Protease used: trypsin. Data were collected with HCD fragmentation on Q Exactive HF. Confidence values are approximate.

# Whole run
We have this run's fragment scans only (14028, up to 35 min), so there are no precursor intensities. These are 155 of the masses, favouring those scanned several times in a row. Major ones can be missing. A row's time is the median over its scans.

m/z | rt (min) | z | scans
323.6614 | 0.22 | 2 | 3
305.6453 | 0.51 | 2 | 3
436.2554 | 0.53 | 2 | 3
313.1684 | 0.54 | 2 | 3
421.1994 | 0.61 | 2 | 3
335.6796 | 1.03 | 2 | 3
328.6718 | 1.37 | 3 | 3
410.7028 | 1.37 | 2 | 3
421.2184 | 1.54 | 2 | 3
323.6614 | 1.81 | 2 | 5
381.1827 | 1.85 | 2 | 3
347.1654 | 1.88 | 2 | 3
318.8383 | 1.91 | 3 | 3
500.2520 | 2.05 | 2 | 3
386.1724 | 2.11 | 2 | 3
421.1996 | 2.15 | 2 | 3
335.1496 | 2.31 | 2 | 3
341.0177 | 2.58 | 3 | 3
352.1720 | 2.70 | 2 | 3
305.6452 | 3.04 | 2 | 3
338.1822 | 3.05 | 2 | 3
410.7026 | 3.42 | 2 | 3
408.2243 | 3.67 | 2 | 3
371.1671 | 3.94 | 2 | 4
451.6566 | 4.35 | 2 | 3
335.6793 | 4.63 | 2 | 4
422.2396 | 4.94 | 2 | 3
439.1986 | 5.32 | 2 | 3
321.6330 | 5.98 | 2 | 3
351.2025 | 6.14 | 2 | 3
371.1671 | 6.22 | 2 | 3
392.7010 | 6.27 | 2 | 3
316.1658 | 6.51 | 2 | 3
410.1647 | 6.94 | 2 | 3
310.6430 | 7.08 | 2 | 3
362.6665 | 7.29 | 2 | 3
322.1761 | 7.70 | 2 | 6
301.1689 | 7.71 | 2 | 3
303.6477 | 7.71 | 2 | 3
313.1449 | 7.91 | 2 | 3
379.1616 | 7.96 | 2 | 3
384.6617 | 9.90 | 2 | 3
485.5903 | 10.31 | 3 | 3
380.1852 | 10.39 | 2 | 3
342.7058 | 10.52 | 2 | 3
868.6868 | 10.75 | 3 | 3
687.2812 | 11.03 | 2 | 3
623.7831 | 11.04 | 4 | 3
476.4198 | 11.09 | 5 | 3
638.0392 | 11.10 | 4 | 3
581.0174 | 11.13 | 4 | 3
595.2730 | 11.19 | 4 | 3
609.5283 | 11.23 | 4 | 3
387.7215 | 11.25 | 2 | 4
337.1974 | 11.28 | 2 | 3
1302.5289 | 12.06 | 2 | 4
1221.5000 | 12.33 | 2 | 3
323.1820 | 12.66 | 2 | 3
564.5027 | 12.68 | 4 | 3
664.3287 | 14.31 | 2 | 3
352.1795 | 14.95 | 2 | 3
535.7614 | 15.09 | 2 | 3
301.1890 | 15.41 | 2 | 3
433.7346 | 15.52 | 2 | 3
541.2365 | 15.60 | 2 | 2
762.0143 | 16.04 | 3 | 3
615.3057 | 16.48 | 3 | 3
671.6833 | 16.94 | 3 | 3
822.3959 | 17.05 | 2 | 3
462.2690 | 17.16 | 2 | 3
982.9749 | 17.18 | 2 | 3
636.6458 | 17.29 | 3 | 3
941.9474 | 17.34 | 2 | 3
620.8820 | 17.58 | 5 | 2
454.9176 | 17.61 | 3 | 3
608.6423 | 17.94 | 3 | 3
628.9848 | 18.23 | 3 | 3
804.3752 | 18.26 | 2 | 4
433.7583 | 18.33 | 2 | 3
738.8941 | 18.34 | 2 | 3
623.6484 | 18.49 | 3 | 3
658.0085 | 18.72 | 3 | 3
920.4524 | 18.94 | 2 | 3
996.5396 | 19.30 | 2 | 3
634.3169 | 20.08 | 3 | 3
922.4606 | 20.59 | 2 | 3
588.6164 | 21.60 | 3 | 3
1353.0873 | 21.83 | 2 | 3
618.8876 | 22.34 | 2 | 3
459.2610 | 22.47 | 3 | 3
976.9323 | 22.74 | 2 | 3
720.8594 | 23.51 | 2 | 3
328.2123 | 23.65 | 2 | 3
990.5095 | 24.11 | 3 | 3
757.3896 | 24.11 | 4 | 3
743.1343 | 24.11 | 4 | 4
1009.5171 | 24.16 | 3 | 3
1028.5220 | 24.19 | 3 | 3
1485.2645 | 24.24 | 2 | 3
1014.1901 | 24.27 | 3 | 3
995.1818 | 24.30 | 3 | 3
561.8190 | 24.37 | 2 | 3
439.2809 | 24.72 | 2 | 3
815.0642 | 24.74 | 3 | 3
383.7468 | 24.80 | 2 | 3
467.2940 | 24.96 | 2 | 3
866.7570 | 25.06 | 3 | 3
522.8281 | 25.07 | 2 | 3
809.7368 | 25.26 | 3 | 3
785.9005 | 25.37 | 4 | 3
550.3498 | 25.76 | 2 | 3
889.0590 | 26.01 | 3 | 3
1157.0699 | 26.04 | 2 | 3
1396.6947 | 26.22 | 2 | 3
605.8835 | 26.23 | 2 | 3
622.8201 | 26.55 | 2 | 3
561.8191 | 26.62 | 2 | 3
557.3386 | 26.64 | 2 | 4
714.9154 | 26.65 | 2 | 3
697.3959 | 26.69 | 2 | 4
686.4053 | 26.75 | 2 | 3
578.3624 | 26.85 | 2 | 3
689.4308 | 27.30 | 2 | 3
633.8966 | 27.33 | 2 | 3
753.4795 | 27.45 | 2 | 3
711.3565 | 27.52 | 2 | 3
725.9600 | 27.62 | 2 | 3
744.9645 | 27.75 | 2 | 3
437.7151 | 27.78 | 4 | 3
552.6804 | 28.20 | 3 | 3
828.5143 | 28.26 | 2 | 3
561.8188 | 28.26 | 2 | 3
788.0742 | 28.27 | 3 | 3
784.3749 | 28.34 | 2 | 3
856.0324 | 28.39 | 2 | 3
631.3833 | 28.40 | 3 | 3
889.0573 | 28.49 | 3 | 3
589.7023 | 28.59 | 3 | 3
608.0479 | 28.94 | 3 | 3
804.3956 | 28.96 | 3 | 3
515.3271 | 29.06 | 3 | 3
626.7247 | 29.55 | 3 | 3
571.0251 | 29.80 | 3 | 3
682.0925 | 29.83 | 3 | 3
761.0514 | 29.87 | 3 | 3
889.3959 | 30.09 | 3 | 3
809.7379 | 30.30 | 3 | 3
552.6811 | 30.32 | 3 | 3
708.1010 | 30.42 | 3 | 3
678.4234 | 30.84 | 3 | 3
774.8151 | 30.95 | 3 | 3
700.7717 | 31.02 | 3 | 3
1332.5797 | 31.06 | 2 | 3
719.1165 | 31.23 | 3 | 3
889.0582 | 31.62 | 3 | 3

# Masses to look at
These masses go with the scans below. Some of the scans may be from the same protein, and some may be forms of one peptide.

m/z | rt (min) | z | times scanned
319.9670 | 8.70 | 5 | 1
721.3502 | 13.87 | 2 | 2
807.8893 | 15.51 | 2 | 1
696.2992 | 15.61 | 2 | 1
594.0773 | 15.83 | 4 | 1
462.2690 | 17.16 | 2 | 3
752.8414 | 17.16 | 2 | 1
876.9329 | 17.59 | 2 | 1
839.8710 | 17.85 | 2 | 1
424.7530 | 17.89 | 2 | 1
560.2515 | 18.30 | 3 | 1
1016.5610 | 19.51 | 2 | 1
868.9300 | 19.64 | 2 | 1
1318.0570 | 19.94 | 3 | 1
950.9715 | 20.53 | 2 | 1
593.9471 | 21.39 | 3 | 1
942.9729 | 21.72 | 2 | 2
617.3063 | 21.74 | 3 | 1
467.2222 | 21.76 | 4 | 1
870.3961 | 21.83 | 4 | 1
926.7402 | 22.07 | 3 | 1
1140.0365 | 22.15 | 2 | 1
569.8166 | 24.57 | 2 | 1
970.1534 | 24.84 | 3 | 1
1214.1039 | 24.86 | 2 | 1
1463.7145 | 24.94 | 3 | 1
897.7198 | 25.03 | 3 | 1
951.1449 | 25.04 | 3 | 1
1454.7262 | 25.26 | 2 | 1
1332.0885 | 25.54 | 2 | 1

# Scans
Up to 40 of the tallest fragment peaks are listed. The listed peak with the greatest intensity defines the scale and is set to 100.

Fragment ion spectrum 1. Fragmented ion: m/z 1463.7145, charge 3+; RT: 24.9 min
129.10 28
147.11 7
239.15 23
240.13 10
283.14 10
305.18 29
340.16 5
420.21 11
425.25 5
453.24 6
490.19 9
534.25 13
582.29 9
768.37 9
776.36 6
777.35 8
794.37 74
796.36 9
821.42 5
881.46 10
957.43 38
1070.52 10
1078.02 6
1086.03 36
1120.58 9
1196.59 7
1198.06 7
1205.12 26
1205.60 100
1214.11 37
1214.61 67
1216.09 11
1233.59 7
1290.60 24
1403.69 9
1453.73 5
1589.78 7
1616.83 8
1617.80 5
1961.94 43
Assigned peaks: 147.11 is y1, 1961.94 is y33²⁺, 129.10 is y1-H2O
Sequences that fit:
- AQGLPWSC[Carbamidomethyl]TVEDVLSFFSDC[Carbamidomethyl]RIHNGENGIHFLLNRDGK (35%)

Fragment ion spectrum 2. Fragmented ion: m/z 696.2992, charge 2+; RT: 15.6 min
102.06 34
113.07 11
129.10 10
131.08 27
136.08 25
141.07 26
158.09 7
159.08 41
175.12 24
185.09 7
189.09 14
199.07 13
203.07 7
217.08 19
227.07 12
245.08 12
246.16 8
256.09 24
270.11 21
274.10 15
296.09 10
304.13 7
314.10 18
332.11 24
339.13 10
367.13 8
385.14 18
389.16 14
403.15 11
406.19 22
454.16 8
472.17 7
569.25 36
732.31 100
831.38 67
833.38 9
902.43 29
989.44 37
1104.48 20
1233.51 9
Assigned peaks: 175.12 is y1, 246.16 is y2, 406.19 is y3, 569.25 is y4, 732.31 is y5, 831.38 is y6, 902.43 is y7, 989.44 is y8, 1104.48 is y9, 1233.51 is y10, 159.08 is b2, 403.15 is b4, 158.09 is y1-NH3, 389.16 is y3-NH3, 141.07 is b2-H2O, 270.11 is b3-H2O, 385.14 is b4-H2O, 472.17 is b5-H2O, 131.08 is a2, 189.09 is int(SE-CO), 199.07 is int(SE-H2O), 203.07 is int(DS), 217.08 is int(SE), 227.07 is int(ED-H2O), 245.08 is int(ED), 256.09 is int(DSA-H2O), 274.10 is int(DSA), 314.10 is int(SED-H2O), 332.11 is int(SED), 102.06 is immonium E, 136.08 is immonium Y
Sequences that fit:
- ASEDSAVYYC[Carbamidomethyl]AR (99%)

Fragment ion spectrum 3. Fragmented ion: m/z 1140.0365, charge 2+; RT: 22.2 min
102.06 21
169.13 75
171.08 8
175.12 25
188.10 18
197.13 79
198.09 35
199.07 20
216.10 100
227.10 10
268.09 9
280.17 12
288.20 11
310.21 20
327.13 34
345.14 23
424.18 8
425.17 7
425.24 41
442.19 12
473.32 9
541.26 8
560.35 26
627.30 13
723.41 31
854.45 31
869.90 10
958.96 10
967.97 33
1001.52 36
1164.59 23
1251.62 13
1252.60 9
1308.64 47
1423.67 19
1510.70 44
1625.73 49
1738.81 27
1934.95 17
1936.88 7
Assigned peaks: 175.12 is y1, 288.20 is y2, 473.32 is y3, 560.35 is y4, 723.41 is y5, 854.45 is y6, 1001.52 is y7, 1164.59 is y8, 1251.62 is y9, 1308.64 is y10, 1423.67 is y11, 1510.70 is y12, 1625.73 is y13, 1738.81 is y14, 967.97 is y16²⁺, 216.10 is b2, 345.14 is b3, 442.19 is b4, 541.26 is b5, 958.96 is y16-H2O²⁺, 198.09 is b2-H2O, 199.07 is b2-NH3, 327.13 is b3-H2O, 424.18 is b4-H2O, 188.10 is a2, 169.13 is int(PV-CO), 197.13 is int(PV), 227.10 is int(EP), 310.21 is int(PVL), 425.24 is int(PVLD), 627.30 is int(PVLDSD), 102.06 is immonium E
Sequences that fit:
- NTEPVLDSDGSYFMYSK[Carbamidomethyl]LR (90%)

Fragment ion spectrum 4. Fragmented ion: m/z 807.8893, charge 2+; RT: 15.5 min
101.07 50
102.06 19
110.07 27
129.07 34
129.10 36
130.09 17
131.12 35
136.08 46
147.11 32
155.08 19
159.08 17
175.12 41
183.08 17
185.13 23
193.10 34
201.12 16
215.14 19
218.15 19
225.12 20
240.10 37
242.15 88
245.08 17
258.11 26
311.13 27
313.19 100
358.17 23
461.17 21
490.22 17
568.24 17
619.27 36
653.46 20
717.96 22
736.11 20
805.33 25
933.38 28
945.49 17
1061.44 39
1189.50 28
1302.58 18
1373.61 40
Assigned peaks: -
Sequences that fit: none found

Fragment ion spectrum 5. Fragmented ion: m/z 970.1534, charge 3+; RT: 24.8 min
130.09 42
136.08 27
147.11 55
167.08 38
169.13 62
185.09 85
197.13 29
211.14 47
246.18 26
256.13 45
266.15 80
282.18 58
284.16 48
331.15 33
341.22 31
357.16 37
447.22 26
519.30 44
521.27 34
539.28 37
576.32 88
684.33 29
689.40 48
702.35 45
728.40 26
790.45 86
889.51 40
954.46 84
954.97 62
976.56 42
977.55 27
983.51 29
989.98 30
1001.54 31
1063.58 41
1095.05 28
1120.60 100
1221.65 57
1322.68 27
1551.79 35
Assigned peaks: 147.11 is y1, 246.18 is y2, 519.30 is y4, 576.32 is y5, 689.40 is y6, 790.45 is y7, 889.51 is y8, 976.56 is y9, 1063.58 is y10, 1120.60 is y11, 1221.65 is y12, 1322.68 is y13, 1551.79 is y15, 954.46 is y18²⁺, 989.98 is y19²⁺, 1095.05 is y21²⁺, 1001.54 is b10, 130.09 is y1-NH3, 185.09 is b2-H2O, 256.13 is b3-H2O, 539.28 is b6-H2O, 702.35 is b7-H2O, 983.51 is b10-H2O, 169.13 is int(PV-CO), 197.13 is int(PV), 211.14 is int(PL), 266.15 is int(PSV-H2O), 282.18 is int(PLA), 284.16 is int(PSV), 331.15 is int(LGC[Carbamidomethyl]), 357.16 is int(PVC[Carbamidomethyl]), 447.22 is int(PSVY), 136.08 is immonium Y
Sequences that fit:
- TTAPSVYPLAPVC[Carbamidomethyl]GD[Carbamidomethyl]TTGSSVTLGC[Carbamidomethyl]LVK (70%)

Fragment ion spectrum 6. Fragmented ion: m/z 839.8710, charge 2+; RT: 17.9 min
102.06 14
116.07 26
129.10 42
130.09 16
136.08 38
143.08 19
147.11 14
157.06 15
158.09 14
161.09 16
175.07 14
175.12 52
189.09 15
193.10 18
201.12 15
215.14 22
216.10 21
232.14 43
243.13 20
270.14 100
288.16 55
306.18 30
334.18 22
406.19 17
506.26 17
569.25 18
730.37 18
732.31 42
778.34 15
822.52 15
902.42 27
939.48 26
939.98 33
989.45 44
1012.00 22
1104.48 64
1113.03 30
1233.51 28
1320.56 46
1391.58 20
Compared with scan 2, the neutral mass is about 287.14 Da heavier. Shared peaks include scan 2's y1, y3, y4, y5, y7, y8, y9 and y10.
Assigned peaks: 175.12 is y1, 406.19 is y3, 569.25 is y4, 732.31 is y5, 902.42 is y7, 989.45 is y8, 1104.48 is y9, 1233.51 is y10, 1320.56 is y11, 1391.58 is y12, 175.07 is b2, 288.16 is b3, 158.09 is y1-NH3, 157.06 is b2-H2O, 270.14 is b3-H2O, 201.12 is int(SL), 102.06 is immonium E, 136.08 is immonium Y
Sequences that fit:
- SSLASEDSAVYYC[Carbamidomethyl]AR (99%)

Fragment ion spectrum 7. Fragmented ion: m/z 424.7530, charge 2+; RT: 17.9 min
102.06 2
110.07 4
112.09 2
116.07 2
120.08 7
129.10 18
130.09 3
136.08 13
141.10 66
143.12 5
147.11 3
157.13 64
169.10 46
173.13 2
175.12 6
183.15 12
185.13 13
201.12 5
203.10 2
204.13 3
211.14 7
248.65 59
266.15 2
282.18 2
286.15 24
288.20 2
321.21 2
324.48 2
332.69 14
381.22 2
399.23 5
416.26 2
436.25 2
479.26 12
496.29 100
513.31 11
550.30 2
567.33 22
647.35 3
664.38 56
Assigned peaks: 175.12 is y1, 286.15 is y2, 399.23 is y3, 496.29 is y4, 248.65 is y4²⁺, 567.33 is y5, 664.38 is y6, 332.69 is y6²⁺, 185.13 is b2, 282.18 is b3, 381.22 is y3-H2O, 479.26 is y4-NH3, 550.30 is y5-NH3, 647.35 is y6-NH3, 157.13 is a2, 141.10 is int(PA-CO), 169.10 is int(PA), 183.15 is int(LP-CO), 211.14 is int(LP), 266.15 is int(PAP), 112.09 is immonium R-NH3
Sequences that fit:
- ALPAPIE[Dehydrated]R (90%)

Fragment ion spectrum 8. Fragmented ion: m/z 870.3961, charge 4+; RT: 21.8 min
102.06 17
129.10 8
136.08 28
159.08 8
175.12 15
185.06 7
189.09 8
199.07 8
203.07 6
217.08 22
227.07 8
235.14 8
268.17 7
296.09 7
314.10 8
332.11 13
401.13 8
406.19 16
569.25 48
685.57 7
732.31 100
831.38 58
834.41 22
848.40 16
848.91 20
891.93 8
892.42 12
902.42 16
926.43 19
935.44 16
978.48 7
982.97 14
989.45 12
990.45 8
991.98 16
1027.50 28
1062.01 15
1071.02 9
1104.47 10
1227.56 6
Assigned peaks: 175.12 is y1, 406.19 is y3, 569.25 is y4, 732.31 is y5, 831.38 is y6, 902.42 is y7, 989.45 is y8, 1104.47 is y9, 834.41 is b8, 990.45 is b10-H2O, 1071.02 is b20-NH3²⁺, 159.08 is int(SA), 185.06 is int(DS-H2O), 189.09 is int(ST), 199.07 is int(SE-H2O), 203.07 is int(DS), 217.08 is int(SE), 314.10 is int(SED-H2O), 332.11 is int(SED), 102.06 is immonium E, 136.08 is immonium Y
Sequences that fit:
- ATMTVDKSSSTAYMELARLTSEDSAVYYC[Carbamidomethyl]AR as its M+1 isotope (90%)

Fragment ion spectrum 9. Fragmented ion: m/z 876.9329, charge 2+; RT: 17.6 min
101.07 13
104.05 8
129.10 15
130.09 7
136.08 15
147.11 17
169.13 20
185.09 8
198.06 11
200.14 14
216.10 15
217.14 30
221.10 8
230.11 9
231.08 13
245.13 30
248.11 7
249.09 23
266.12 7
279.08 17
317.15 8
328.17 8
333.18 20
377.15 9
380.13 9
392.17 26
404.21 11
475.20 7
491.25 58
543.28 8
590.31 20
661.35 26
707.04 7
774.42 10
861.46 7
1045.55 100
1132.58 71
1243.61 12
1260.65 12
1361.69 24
Assigned peaks: 147.11 is y1, 333.18 is y3, 404.21 is y4, 491.25 is y5, 590.31 is y6, 661.35 is y7, 1045.55 is y11, 1132.58 is y12, 1260.65 is y13, 1361.69 is y14, 245.13 is b2, 392.17 is b3, 129.10 is y1-H2O, 130.09 is y1-NH3, 1243.61 is y13-NH3, 328.17 is b3-CH4SO, 475.20 is b4-H2O, 217.14 is a2, 185.09 is int(SP), 216.10 is int(QS), 221.10 is int(M[Oxidation]T-CO), 230.11 is int(TQ), 231.08 is int(M[Oxidation]T-H2O), 249.09 is int(M[Oxidation]T), 279.08 is int(MM[Oxidation]), 317.15 is int(TQS), 377.15 is int(M[Oxidation]TQ), 380.13 is int(MM[Oxidation]T), 101.07 is immonium Q, 104.05 is immonium M
Sequences that fit:
- IMM[Oxidation]TQSPSSLAVSAGEK (98%)

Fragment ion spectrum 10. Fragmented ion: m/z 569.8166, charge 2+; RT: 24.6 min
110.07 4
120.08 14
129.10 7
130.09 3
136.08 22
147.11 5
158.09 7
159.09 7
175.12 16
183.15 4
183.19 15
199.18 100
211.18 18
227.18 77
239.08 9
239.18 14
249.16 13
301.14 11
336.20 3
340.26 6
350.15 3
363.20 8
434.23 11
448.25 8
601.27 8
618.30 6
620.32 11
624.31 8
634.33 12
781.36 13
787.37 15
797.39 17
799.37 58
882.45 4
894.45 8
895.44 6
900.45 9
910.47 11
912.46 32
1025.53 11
Assigned peaks: 175.12 is y1, 363.20 is y3, 434.23 is y4, 799.37 is y6, 912.46 is y7, 1025.53 is y8, 227.18 is b2, 340.26 is b3, 158.09 is y1-NH3, 781.36 is y6-H2O, 894.45 is y7-H2O, 199.18 is a2, 120.08 is immonium F, 159.09 is immonium W
Sequences that fit:
- LLIFW[Dioxidation]ASTR (45%)

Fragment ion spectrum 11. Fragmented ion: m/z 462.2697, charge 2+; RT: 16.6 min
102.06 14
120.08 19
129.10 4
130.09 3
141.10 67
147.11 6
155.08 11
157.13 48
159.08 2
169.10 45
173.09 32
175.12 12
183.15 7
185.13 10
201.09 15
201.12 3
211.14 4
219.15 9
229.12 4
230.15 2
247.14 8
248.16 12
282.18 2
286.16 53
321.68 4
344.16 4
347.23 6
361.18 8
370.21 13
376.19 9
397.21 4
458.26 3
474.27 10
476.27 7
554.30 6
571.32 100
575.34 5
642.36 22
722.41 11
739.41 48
Relative to scan 7, this peptide measures about 75.03 Da heavier. The peaks in common include that scan's b2, b3 and y1. Shifted by that mass, divided by the ion's charge: scan 7's y2 to 361.18, y3 to 474.27, y4 to 571.32, y4²⁺ to 286.16, y5 to 642.36.
Assigned peaks: 175.12 is y1, 361.18 is y2, 474.27 is y3, 571.32 is y4, 286.16 is y4²⁺, 642.36 is y5, 321.68 is y5²⁺, 739.41 is y6, 370.21 is y6²⁺, 185.13 is b2, 282.18 is b3, 344.16 is y2-NH3, 554.30 is y4-NH3, 157.13 is a2, 141.10 is int(PA-CO), 169.10 is int(PA), 183.15 is int(LP-CO), 211.14 is int(LP), 397.21 is int(PIE[Carbamidomethyl])
Sequences that fit:
- ALPAPIE[Carbamidomethyl]R (90%)

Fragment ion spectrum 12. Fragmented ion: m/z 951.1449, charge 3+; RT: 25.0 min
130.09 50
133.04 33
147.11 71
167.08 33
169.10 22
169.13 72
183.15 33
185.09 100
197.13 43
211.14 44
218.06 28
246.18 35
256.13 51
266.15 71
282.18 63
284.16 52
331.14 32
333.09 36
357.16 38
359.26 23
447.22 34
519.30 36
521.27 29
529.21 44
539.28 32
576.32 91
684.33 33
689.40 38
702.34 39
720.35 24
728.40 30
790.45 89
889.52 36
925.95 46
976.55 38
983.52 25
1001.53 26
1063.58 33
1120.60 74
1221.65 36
Assigned peaks: 147.11 is y1, 246.18 is y2, 359.26 is y3, 519.30 is y4, 576.32 is y5, 689.40 is y6, 790.45 is y7, 889.52 is y8, 976.55 is y9, 1063.58 is y10, 1120.60 is y11, 1221.65 is y12, 925.95 is y18²⁺, 720.35 is b7, 1001.53 is b10, 130.09 is y1-NH3, 185.09 is b2-H2O, 256.13 is b3-H2O, 539.28 is b6-H2O, 702.34 is b7-H2O, 983.52 is b10-H2O, 169.10 is int(AP), 169.13 is int(PV-CO), 183.15 is int(PL-CO), 197.13 is int(PV), 211.14 is int(PL), 218.06 is int(C[Carbamidomethyl]G), 266.15 is int(PSV-H2O), 282.18 is int(PLA), 284.16 is int(PSV), 331.14 is int(LGC[Carbamidomethyl]), 333.09 is int(C[Carbamidomethyl]GD), 357.16 is int(PVC[Carbamidomethyl]), 447.22 is int(PSVY), 529.21 is int(PVC[Carbamidomethyl]GD), 133.04 is immonium C(cam)
Sequences that fit:
- TTAPSVYPLAPVC[Carbamidomethyl]GDTTGSSVTLGC[Carbamidomethyl]LVK (99%)

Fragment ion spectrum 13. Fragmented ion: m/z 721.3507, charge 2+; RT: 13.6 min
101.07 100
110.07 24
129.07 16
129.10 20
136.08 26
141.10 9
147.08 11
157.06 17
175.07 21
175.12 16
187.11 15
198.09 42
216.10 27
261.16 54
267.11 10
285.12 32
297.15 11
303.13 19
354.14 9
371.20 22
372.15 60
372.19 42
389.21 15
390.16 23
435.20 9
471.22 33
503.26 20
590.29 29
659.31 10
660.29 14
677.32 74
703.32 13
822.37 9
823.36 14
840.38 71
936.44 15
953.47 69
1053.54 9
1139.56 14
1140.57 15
Assigned peaks: 261.16 is y2, 389.21 is y3, 503.26 is y4, 590.29 is y5, 677.32 is y6, 840.38 is y7, 953.47 is y8, 1139.56 is y10, 175.07 is b2, 303.13 is b3, 390.16 is b4, 371.20 is y3-H2O, 372.19 is y3-NH3, 659.31 is y6-H2O, 660.29 is y6-NH3, 822.37 is y7-H2O, 823.36 is y7-NH3, 936.44 is y8-NH3, 157.06 is b2-H2O, 285.12 is b3-H2O, 372.15 is b4-H2O, 471.22 is b5-H2O, 147.08 is a2, 187.11 is int(SV), 198.09 is int(SQ-H2O), 216.10 is int(SQ), 101.07 is immonium Q, 136.08 is immonium Y, 1140.57 is y10 iso1
Sequences that fit:
- SSQSVLYSSNQKN (99%)

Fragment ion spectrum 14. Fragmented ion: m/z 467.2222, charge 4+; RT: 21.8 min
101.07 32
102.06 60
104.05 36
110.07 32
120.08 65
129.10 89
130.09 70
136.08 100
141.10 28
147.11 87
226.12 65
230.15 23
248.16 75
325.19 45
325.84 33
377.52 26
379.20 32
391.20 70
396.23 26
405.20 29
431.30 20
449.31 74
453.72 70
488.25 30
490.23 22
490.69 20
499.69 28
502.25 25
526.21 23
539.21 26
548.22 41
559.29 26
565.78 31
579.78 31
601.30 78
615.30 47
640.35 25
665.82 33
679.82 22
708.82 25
Assigned peaks: 147.11 is y1, 248.16 is y2, 379.20 is y3, 499.69 is y8²⁺, 548.22 is y9²⁺, 396.23 is b4, 559.29 is b5, 129.10 is y1-H2O, 130.09 is y1-NH3, 230.15 is y2-H2O, 490.23 is y4-H2O, 490.69 is y8-H2O²⁺, 539.21 is y9-H2O²⁺, 141.10 is a2, 325.19 is int(PQV), 391.20 is int(QVY), 488.25 is int(PQVY), 101.07 is immonium Q, 102.06 is immonium E, 104.05 is immonium M, 136.08 is immonium Y
Sequences that fit:
- APQVYVLPPPEEEMTK plus a calcium ion in place of two protons (+37.947 Da), site not determined (40%)

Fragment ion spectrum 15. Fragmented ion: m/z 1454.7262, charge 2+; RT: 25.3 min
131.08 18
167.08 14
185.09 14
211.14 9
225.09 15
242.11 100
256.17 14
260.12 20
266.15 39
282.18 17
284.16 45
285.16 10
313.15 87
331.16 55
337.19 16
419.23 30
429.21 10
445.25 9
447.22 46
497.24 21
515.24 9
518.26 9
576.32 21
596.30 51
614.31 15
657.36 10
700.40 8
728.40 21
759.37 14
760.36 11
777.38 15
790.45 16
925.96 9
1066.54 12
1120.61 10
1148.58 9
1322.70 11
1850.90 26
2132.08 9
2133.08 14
Assigned peaks: 576.32 is y5, 790.45 is y7, 1120.61 is y11, 1322.70 is y13, 1850.90 is y18, 925.96 is y18²⁺, 2132.08 is y21, 1066.54 is y21²⁺, 260.12 is b2, 331.16 is b3, 515.24 is b5, 614.31 is b6, 777.38 is b7, 242.11 is b2-H2O, 313.15 is b3-H2O, 497.24 is b5-H2O, 596.30 is b6-H2O, 759.37 is b7-H2O, 131.08 is a1, 167.08 is int(PS-H2O), 185.09 is int(PS), 211.14 is int(PL), 266.15 is int(PSV-H2O), 282.18 is int(PLA), 284.16 is int(PSV), 445.25 is int(YPLA), 447.22 is int(PSVY), 657.36 is int(PSVYPL), 2133.08 is y21 iso1
Sequences that fit:
- [Carbamidomethyl]-TTAPSVYPLAPVC[Carbamidomethyl]GDTTGSSVTLGC[Carbamidomethyl]LVK (40%)

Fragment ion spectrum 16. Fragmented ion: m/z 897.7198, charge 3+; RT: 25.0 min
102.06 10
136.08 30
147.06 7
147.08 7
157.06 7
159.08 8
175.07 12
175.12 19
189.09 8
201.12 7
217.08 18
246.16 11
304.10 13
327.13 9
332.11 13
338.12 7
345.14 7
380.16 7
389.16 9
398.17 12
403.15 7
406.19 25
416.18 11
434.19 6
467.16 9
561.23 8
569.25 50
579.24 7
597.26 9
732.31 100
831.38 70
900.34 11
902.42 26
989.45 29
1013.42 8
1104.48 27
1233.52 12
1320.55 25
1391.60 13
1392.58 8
Assigned peaks: 175.12 is y1, 246.16 is y2, 406.19 is y3, 569.25 is y4, 732.31 is y5, 831.38 is y6, 902.42 is y7, 989.45 is y8, 1104.48 is y9, 1233.52 is y10, 1320.55 is y11, 175.07 is b2, 434.19 is b5, 597.26 is b6, 389.16 is y3-NH3, 157.06 is b2-H2O, 416.18 is b5-H2O, 579.24 is b6-H2O, 147.08 is a2, 159.08 is int(SA), 189.09 is int(ST), 201.12 is int(LS), 217.08 is int(SE), 332.11 is int(SED), 403.15 is int(EDSA), 102.06 is immonium E, 136.08 is immonium Y
Sequences that fit:
- SSSATYM[Oxidation]QLSTPTSEDSAVYYC[Carbamidomethyl]AR (98%)

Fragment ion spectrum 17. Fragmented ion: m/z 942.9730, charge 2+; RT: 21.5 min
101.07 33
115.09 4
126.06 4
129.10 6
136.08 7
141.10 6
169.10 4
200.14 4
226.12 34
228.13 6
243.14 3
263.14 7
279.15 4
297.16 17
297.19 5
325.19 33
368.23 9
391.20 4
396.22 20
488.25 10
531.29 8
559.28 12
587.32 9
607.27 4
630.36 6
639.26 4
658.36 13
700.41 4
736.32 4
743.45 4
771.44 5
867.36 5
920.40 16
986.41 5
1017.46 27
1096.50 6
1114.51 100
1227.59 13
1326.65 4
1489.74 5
Assigned peaks: 920.40 is y7, 1017.46 is y8, 1114.51 is y9, 1227.59 is y10, 1326.65 is y11, 169.10 is b2, 297.16 is b3, 396.22 is b4, 559.28 is b5, 658.36 is b6, 771.44 is b7, 129.10 is y1-H2O, 1096.50 is y9-H2O, 279.15 is b3-H2O, 141.10 is a2, 368.23 is a4, 531.29 is a5, 630.36 is a6, 743.45 is a7, 200.14 is int(QV-CO), 226.12 is int(PQ), 228.13 is int(QV), 263.14 is int(VY), 325.19 is int(PQV), 391.20 is int(QVY), 488.25 is int(PQVY), 587.32 is int(PQVYV), 639.26 is int(PPEEE[Carbamidomethyl]), 700.41 is int(PQVYVL), 736.32 is int(PPPEEE[Carbamidomethyl]), 101.07 is immonium Q, 136.08 is immonium Y
Sequences that fit:
- APQVYVLPPPEEE[Carbamidomethyl]MTK (20%)
- APQVYVLPPPEE[Carbamidomethyl]EMTK (20%)
- APQVYVLPPPE[Carbamidomethyl]EEMTK (20%)
- APQVYVLPPPEEEM[Carbamidomethyl]TK (10%)
Localization is not certain.

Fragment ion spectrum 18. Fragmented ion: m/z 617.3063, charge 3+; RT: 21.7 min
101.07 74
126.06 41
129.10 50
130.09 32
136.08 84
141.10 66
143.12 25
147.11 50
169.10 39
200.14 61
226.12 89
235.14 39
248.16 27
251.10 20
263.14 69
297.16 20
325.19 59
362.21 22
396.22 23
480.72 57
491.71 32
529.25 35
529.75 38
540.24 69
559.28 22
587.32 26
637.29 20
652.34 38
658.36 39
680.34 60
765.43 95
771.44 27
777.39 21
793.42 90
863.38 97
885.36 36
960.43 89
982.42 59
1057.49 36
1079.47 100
Assigned peaks: 147.11 is y1, 248.16 is y2, 637.29 is y5, 885.36 is y7, 982.42 is y8, 491.71 is y8²⁺, 1079.47 is y9, 540.24 is y9²⁺, 169.10 is b2, 297.16 is b3, 396.22 is b4, 559.28 is b5, 658.36 is b6, 771.44 is b7, 129.10 is y1-H2O, 130.09 is y1-NH3, 141.10 is a2, 325.19 is int(PQV), 362.21 is int(VYV), 587.32 is int(PQVYV), 101.07 is immonium Q, 136.08 is immonium Y
Sequences that fit:
- APQVYVLPPPEEEMTK, carrying a sodium ion in place of a proton (+21.982 Da) at an undetermined site (90%)

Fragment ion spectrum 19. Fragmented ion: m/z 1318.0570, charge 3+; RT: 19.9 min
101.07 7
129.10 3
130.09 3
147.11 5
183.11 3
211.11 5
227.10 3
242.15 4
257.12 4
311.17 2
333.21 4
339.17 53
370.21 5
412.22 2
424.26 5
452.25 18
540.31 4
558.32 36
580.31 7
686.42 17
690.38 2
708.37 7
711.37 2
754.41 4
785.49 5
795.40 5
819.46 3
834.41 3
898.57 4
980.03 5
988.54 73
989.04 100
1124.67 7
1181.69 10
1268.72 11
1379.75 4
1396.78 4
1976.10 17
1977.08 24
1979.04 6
Assigned peaks: 147.11 is y1, 333.21 is y3, 558.32 is y6, 686.42 is y7, 785.49 is y8, 898.57 is y9, 1124.67 is y11, 1181.69 is y12, 1268.72 is y13, 1396.78 is y14, 819.46 is y16²⁺, 129.10 is y1-H2O, 130.09 is y1-NH3, 540.31 is y6-H2O, 1379.75 is y14-NH3, 690.38 is y14-NH3²⁺, 754.41 is y15-NH3²⁺, 988.54 is y19-NH3²⁺, 227.10 is int(PE), 242.15 is int(QL), 257.12 is int(QQ), 370.21 is int(QLQ), 412.22 is int(PGASV), 101.07 is immonium Q, 989.04 is y19-NH3²⁺ iso1
Sequences that fit:
- GWSWIFLFLLSGTAGVHSQVQLQQSGPELVKPGASVK (90%)

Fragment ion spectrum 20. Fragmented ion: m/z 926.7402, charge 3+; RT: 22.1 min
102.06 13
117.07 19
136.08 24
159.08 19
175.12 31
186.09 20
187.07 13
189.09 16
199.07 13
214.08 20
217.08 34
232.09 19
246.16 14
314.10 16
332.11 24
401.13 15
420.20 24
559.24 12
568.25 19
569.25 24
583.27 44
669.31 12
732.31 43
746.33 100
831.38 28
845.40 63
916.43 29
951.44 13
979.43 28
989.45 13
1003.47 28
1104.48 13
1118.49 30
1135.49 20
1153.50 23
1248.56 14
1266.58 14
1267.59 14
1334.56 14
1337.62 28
Assigned peaks: 175.12 is y1, 246.16 is y2, 569.25 is y4, 732.31 is y5, 831.38 is y6, 989.45 is y8, 1104.48 is y9, 189.09 is b2, 314.10 is int(SED-H2O), 332.11 is int(SED), 102.06 is immonium E, 136.08 is immonium Y
Sequences that fit:
- TSSSTAYMQLSSLTSEDSAVYYC[Carbamidomethyl]AR (80%)
- SSTTAYMELARMTSEDSAIYYC[Carbamidomethyl]AR as its M+1 isotope (5%)
Different peptides fit this precursor.

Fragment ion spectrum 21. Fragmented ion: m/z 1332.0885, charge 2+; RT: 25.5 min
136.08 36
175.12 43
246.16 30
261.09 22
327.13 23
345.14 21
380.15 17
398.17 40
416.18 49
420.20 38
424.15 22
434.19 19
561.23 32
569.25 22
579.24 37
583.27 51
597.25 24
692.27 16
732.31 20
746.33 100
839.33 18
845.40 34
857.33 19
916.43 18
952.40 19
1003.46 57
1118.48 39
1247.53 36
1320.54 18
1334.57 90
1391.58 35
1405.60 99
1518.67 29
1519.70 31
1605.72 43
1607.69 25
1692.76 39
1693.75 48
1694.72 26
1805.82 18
Assigned peaks: 175.12 is y1, 246.16 is y2, 420.20 is y3, 583.27 is y4, 746.33 is y5, 845.40 is y6, 916.43 is y7, 1003.46 is y8, 1118.48 is y9, 1247.53 is y10, 1334.57 is y11, 434.19 is b5, 597.25 is b6, 345.14 is b4-H2O, 416.18 is b5-H2O, 579.24 is b6-H2O, 569.25 is a6, 327.13 is int(YY), 136.08 is immonium Y
Sequences that fit:
- SSSTAYM[Oxidation]GLSNLTSEDSAVYYC[Propionamide]AR (90%)

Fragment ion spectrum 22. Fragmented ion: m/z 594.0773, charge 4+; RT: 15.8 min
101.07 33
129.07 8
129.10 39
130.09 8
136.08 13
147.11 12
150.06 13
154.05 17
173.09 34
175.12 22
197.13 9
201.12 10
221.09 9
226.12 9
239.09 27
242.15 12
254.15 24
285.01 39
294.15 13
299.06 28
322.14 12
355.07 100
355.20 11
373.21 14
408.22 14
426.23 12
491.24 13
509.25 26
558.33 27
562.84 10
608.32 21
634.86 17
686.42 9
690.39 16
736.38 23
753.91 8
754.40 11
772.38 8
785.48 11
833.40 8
Compared with scan 19, the neutral mass is about 1578.87 Da lighter. Recurring here: that scan's y1, y6, y7 and y8.
Assigned peaks: 147.11 is y1, 558.33 is y6, 686.42 is y7, 785.48 is y8, 562.84 is y11²⁺, 634.86 is y13²⁺, 294.15 is b3, 509.25 is b5, 608.32 is b6, 736.38 is b7, 130.09 is y1-NH3, 690.39 is y14-NH3²⁺, 753.91 is y15-H2O²⁺, 754.40 is y15-NH3²⁺, 491.24 is b5-H2O, 129.10 is a2, 226.12 is int(PGA), 101.07 is immonium Q
Sequences that fit:
- GVHSQVQLQQSGPELVKPGASVK (90%)

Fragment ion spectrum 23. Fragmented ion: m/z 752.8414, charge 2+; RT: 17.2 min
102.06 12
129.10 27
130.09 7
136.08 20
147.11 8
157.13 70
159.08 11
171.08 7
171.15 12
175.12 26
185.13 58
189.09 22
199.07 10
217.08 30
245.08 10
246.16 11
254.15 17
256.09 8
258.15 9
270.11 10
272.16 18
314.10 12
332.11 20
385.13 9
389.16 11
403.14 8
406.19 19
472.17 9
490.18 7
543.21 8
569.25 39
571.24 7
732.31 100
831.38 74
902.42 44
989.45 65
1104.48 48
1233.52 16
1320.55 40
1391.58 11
Relative to scan 2, the neutral mass is about 113.08 Da heavier. The peaks in common include that scan's y3, y4, y5, y6, y7, y8, y9 and y10. Shifted by that mass: that scan's b2 to 272.16 (b3 here).
Assigned peaks: 175.12 is y1, 246.16 is y2, 406.19 is y3, 569.25 is y4, 732.31 is y5, 831.38 is y6, 902.42 is y7, 989.45 is y8, 1104.48 is y9, 1233.52 is y10, 1320.55 is y11, 185.13 is b2, 272.16 is b3, 389.16 is y3-NH3, 254.15 is b3-H2O, 157.13 is a2, 159.08 is int(AS), 189.09 is int(SE-CO), 199.07 is int(SE-H2O), 217.08 is int(SE), 245.08 is int(ED), 258.15 is int(SAV), 314.10 is int(SED-H2O), 332.11 is int(SED), 403.14 is int(ASED), 102.06 is immonium E, 136.08 is immonium Y
Sequences that fit:
- LASEDSAVYYC[Carbamidomethyl]AR (99%)

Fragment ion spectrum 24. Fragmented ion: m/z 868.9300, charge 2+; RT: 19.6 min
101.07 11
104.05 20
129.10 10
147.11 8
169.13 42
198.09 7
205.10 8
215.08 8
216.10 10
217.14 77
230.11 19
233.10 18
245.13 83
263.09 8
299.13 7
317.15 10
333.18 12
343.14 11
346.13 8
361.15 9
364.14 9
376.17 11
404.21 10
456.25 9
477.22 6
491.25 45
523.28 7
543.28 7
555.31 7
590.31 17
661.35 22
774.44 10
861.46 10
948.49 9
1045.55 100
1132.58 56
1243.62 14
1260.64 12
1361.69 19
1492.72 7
Relative to scan 9, this peptide measures about 16.01 Da lighter. The peaks in common include that scan's y4, y5, y6, y7, y11, y12, y13 and y14.
Assigned peaks: 147.11 is y1, 333.18 is y3, 404.21 is y4, 491.25 is y5, 590.31 is y6, 661.35 is y7, 774.44 is y8, 861.46 is y9, 948.49 is y10, 1045.55 is y11, 523.28 is y11²⁺, 1132.58 is y12, 1260.64 is y13, 1361.69 is y14, 1492.72 is y15, 245.13 is b2, 376.17 is b3, 477.22 is b4, 129.10 is y1-H2O, 1243.62 is y13-NH3, 217.14 is a2, 198.09 is int(QS-H2O), 205.10 is int(MT-CO), 215.08 is int(MT-H2O), 216.10 is int(QS), 230.11 is int(TQ), 233.10 is int(MT), 263.09 is int(MM), 299.13 is int(TQS-H2O), 317.15 is int(TQS), 343.14 is int(MTQ-H2O), 346.13 is int(MMT-H2O), 361.15 is int(MTQ), 364.14 is int(MMT), 456.25 is int(PSSLA), 555.31 is int(PSSLAV), 101.07 is immonium Q, 104.05 is immonium M
Sequences that fit:
- IMMTQSPSSLAVSAGEK (99%)

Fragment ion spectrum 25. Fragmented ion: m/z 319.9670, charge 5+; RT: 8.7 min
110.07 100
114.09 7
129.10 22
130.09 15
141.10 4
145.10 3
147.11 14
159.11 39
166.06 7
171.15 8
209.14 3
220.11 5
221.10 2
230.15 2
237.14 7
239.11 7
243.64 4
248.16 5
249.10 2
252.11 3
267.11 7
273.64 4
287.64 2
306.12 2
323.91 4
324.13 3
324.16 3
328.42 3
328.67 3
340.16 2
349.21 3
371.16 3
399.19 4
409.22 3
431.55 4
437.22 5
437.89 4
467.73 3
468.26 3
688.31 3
Assigned peaks: 147.11 is y1, 248.16 is y2, 349.21 is y3, 243.64 is y4²⁺, 129.10 is y1-H2O, 130.09 is y1-NH3, 230.15 is y2-H2O, 468.26 is y4-H2O, 159.11 is a2, 209.14 is int(VH-CO), 221.10 is int(HT-H2O), 237.14 is int(VH), 239.11 is int(HT), 249.10 is int(HE-H2O), 252.11 is int(HN), 267.11 is int(HE), 306.12 is int(HEG-H2O), 324.13 is int(HEG), 340.16 is int(HTT), 437.22 is int(HEGL), 110.07 is immonium H
Sequences that fit:
- SVVHEGLHNHHTTK (75%)

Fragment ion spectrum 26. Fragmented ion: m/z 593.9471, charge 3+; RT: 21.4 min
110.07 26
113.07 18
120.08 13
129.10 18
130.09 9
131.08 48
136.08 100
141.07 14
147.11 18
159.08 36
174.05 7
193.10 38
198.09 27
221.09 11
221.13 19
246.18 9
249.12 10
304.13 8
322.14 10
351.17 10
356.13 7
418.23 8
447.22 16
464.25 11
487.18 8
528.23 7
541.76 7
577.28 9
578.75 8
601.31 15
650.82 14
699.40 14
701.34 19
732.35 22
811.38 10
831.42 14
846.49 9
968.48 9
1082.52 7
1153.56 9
Assigned peaks: 147.11 is y1, 246.18 is y2, 1153.56 is y9, 577.28 is y9²⁺, 650.82 is y10²⁺, 701.34 is y11²⁺, 811.38 is y13²⁺, 159.08 is b2, 129.10 is y1-H2O, 130.09 is y1-NH3, 141.07 is b2-H2O, 198.09 is b3-H2O, 131.08 is a2, 193.10 is int(GY-CO), 221.09 is int(GY), 221.13 is int(TF-CO), 249.12 is int(TF), 304.13 is int(GYT-H2O), 322.14 is int(GYT), 120.08 is immonium F, 136.08 is immonium Y
Sequences that fit:
- ASGYTFTS[Formyl]YDINWVK (25%)
- ASGYTFT[Formyl]SYDINWVK (10%)
Localization is not certain.

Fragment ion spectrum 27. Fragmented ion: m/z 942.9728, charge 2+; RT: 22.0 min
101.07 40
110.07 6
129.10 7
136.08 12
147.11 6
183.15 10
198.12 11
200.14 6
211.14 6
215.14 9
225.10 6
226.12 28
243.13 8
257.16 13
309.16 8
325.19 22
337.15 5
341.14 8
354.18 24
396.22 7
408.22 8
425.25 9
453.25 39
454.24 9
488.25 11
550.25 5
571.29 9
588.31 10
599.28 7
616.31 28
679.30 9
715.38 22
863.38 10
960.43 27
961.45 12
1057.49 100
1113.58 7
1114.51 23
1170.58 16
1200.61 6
Assigned peaks: 147.11 is y1, 863.38 is y7, 960.43 is y8, 1057.49 is y9, 1170.58 is y10, 226.12 is b2, 354.18 is b3, 453.25 is b4, 616.31 is b5, 715.38 is b6, 129.10 is y1-H2O, 337.15 is b3-NH3, 599.28 is b5-NH3, 101.07 is a1, 198.12 is a2, 425.25 is a4, 588.31 is a5, 183.15 is int(LP-CO), 211.14 is int(LP), 325.19 is int(PQV), 488.25 is int(PQVY), 550.25 is int(PPPEE), 679.30 is int(PPPEEE), 136.08 is immonium Y
Sequences that fit:
- [Carbamidomethyl]-APQVYVLPPPEEEMTK (70%)

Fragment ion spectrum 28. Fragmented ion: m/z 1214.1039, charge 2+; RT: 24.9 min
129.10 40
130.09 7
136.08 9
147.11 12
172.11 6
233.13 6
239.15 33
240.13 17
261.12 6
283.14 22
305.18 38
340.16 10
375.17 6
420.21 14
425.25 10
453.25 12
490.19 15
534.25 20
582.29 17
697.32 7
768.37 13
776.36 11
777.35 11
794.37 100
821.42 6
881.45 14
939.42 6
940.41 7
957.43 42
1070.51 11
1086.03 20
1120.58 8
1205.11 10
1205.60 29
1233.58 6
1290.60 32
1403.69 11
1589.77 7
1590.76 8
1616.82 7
Assigned peaks: 147.11 is y1, 305.18 is y3, 420.21 is y4, 534.25 is y5, 697.32 is y6, 794.37 is y7, 957.43 is y8, 1070.51 is y9, 1233.58 is y10, 1290.60 is y11, 1403.69 is y12, 1589.77 is y13, 1086.03 is y19²⁺, 129.10 is y1-H2O, 130.09 is y1-NH3, 776.36 is y7-H2O, 777.35 is y7-NH3, 939.42 is y8-H2O, 940.41 is y8-NH3, 239.15 is b2-H2O, 240.13 is b2-NH3, 821.42 is b8-NH3, 1120.58 is b10-NH3, 1616.82 is b14-NH3, 1205.11 is precursor-H2O²⁺, 1205.60 is precursor-NH3²⁺, 233.13 is int(YP-CO), 261.12 is int(YP), 283.14 is int(PGQ), 340.16 is int(PGQG), 375.17 is int(PYN), 453.25 is int(PGQGL), 490.19 is int(PYND), 582.29 is int(PGQGLE), 136.08 is immonium Y, 1590.76 is y13 iso1
Sequences that fit:
- QKPGQGLEWIGYIYPYNDGTK (75%)

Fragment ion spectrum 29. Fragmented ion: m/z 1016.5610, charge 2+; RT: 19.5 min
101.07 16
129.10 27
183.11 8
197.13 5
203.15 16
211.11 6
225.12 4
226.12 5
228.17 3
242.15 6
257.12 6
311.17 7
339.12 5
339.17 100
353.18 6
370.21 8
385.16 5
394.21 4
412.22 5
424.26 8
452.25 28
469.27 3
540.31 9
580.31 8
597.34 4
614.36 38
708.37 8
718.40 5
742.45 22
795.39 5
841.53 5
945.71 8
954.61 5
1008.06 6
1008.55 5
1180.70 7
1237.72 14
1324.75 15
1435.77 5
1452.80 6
Assigned peaks: 742.45 is y7, 841.53 is y8, 954.61 is y9, 1180.70 is y11, 1237.72 is y12, 1324.75 is y13, 1452.80 is y14, 211.11 is b2, 339.17 is b3, 452.25 is b4, 580.31 is b5, 708.37 is b6, 795.39 is b7, 129.10 is y1-H2O, 228.17 is y2-H2O, 1435.77 is y14-NH3, 718.40 is y14-NH3²⁺, 183.11 is a2, 311.17 is a3, 424.26 is a4, 1008.06 is precursor-NH3²⁺, 242.15 is int(QL), 257.12 is int(QQ), 370.21 is int(QLQ), 469.27 is int(VQLQ), 101.07 is immonium Q
Sequences that fit:
- [Gln->pyro-Glu]-QVQLQQSGPELVRPGVSVK (99%)

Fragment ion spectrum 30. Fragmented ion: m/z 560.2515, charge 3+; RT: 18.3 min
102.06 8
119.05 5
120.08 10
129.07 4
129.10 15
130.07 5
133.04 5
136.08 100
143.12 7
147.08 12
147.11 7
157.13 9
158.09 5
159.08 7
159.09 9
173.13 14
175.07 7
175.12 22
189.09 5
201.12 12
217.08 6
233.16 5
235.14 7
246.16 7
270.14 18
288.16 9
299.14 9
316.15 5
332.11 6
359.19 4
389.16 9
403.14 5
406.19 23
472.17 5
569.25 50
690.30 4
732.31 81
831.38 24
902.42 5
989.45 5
The same neutral mass as scan 6, in a different charge state and at about the same time. The peaks in common include scan 6's b2, b3, y1, y3, y4, y5, y7 and y8.
Assigned peaks: 175.12 is y1, 246.16 is y2, 406.19 is y3, 569.25 is y4, 732.31 is y5, 831.38 is y6, 902.42 is y7, 989.45 is y8, 175.07 is b2, 288.16 is b3, 359.19 is b4, 158.09 is y1-NH3, 389.16 is y3-NH3, 270.14 is b3-H2O, 147.08 is a2, 159.08 is int(AS), 173.13 is int(SL-CO), 189.09 is int(SE-CO), 201.12 is int(SL), 217.08 is int(SE), 332.11 is int(SED), 403.14 is int(ASED), 102.06 is immonium E, 133.04 is immonium C(cam), 136.08 is immonium Y
Sequences that fit:
- SSLASEDSAVYYC[Carbamidomethyl]AR (99%)

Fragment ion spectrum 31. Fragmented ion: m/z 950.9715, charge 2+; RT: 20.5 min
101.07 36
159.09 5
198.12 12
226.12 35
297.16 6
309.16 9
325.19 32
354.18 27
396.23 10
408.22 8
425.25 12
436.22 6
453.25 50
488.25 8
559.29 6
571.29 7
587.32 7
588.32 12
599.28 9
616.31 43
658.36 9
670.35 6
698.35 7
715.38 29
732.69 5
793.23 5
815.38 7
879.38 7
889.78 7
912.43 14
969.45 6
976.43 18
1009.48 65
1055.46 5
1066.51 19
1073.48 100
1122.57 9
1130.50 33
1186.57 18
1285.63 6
Assigned peaks: 879.38 is y7, 976.43 is y8, 1073.48 is y9, 1186.57 is y10, 1285.63 is y11, 226.12 is b2, 354.18 is b3, 453.25 is b4, 616.31 is b5, 715.38 is b6, 815.38 is y7-CH4SO, 912.43 is y8-CH4SO, 1009.48 is y9-CH4SO, 1055.46 is y9-H2O, 1122.57 is y10-CH4SO, 436.22 is b4-NH3, 599.28 is b5-NH3, 698.35 is b6-NH3, 101.07 is a1, 198.12 is a2, 425.25 is a4, 588.32 is a5, 325.19 is int(PQV), 488.25 is int(PQVY), 587.32 is int(PQVYV)
Sequences that fit:
- [Carbamidomethyl]-APQVYVLPPPEEEM[Oxidation]TK (70%)

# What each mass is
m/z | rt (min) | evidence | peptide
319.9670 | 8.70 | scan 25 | SVVHEGLHNHHTTK (uncertain)
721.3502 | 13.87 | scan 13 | SSQSVLYSSNQKN
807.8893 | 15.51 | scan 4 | unassigned
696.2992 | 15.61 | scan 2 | ASEDSAVYYC[Carbamidomethyl]AR
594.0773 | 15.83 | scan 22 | GVHSQVQLQQSGPELVKPGASVK
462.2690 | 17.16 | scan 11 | ALPAPIE[Carbamidomethyl]R
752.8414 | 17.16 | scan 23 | LASEDSAVYYC[Carbamidomethyl]AR
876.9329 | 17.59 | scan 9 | IMM[Oxidation]TQSPSSLAVSAGEK
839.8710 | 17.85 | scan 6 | SSLASEDSAVYYC[Carbamidomethyl]AR
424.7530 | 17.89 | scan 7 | ALPAPIE[Dehydrated]R
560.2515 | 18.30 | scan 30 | SSLASEDSAVYYC[Carbamidomethyl]AR
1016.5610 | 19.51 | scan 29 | [Gln->pyro-Glu]-QVQLQQSGPELVRPGVSVK
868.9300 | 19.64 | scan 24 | IMMTQSPSSLAVSAGEK
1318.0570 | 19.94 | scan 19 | GWSWIFLFLLSGTAGVHSQVQLQQSGPELVKPGASVK
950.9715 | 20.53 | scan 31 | [Carbamidomethyl]-APQVYVLPPPEEEM[Oxidation]TK (uncertain)
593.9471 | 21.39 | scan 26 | ASGYTFTS[Formyl]YDINWVK (only a guess)
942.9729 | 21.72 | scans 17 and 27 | [Carbamidomethyl]-APQVYVLPPPEEEMTK (uncertain)
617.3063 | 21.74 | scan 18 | APQVYVLPPPEEEMTK and a sodium ion in place of a proton (+21.982 Da), position not fixed by the fragments
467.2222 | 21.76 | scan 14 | APQVYVLPPPEEEMTK plus a calcium ion in place of two protons (+37.947 Da), site not determined (only a guess)
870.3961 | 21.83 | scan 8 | ATMTVDKSSSTAYMELARLTSEDSAVYYC[Carbamidomethyl]AR as its M+1 isotope
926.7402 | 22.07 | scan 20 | TSSSTAYMQLSSLTSEDSAVYYC[Carbamidomethyl]AR (uncertain)
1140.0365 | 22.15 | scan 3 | NTEPVLDSDGSYFMYSK[Carbamidomethyl]LR
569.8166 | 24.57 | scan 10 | LLIFW[Dioxidation]ASTR (only a guess)
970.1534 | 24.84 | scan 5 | TTAPSVYPLAPVC[Carbamidomethyl]GD[Carbamidomethyl]TTGSSVTLGC[Carbamidomethyl]LVK (uncertain)
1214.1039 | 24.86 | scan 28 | QKPGQGLEWIGYIYPYNDGTK (uncertain)
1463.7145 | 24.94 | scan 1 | AQGLPWSC[Carbamidomethyl]TVEDVLSFFSDC[Carbamidomethyl]RIHNGENGIHFLLNRDGK (only a guess)
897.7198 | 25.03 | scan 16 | SSSATYM[Oxidation]QLSTPTSEDSAVYYC[Carbamidomethyl]AR
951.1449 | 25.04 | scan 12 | TTAPSVYPLAPVC[Carbamidomethyl]GDTTGSSVTLGC[Carbamidomethyl]LVK
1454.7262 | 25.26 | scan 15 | [Carbamidomethyl]-TTAPSVYPLAPVC[Carbamidomethyl]GDTTGSSVTLGC[Carbamidomethyl]LVK (only a guess)
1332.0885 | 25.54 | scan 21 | SSSTAYM[Oxidation]GLSNLTSEDSAVYYC[Propionamide]AR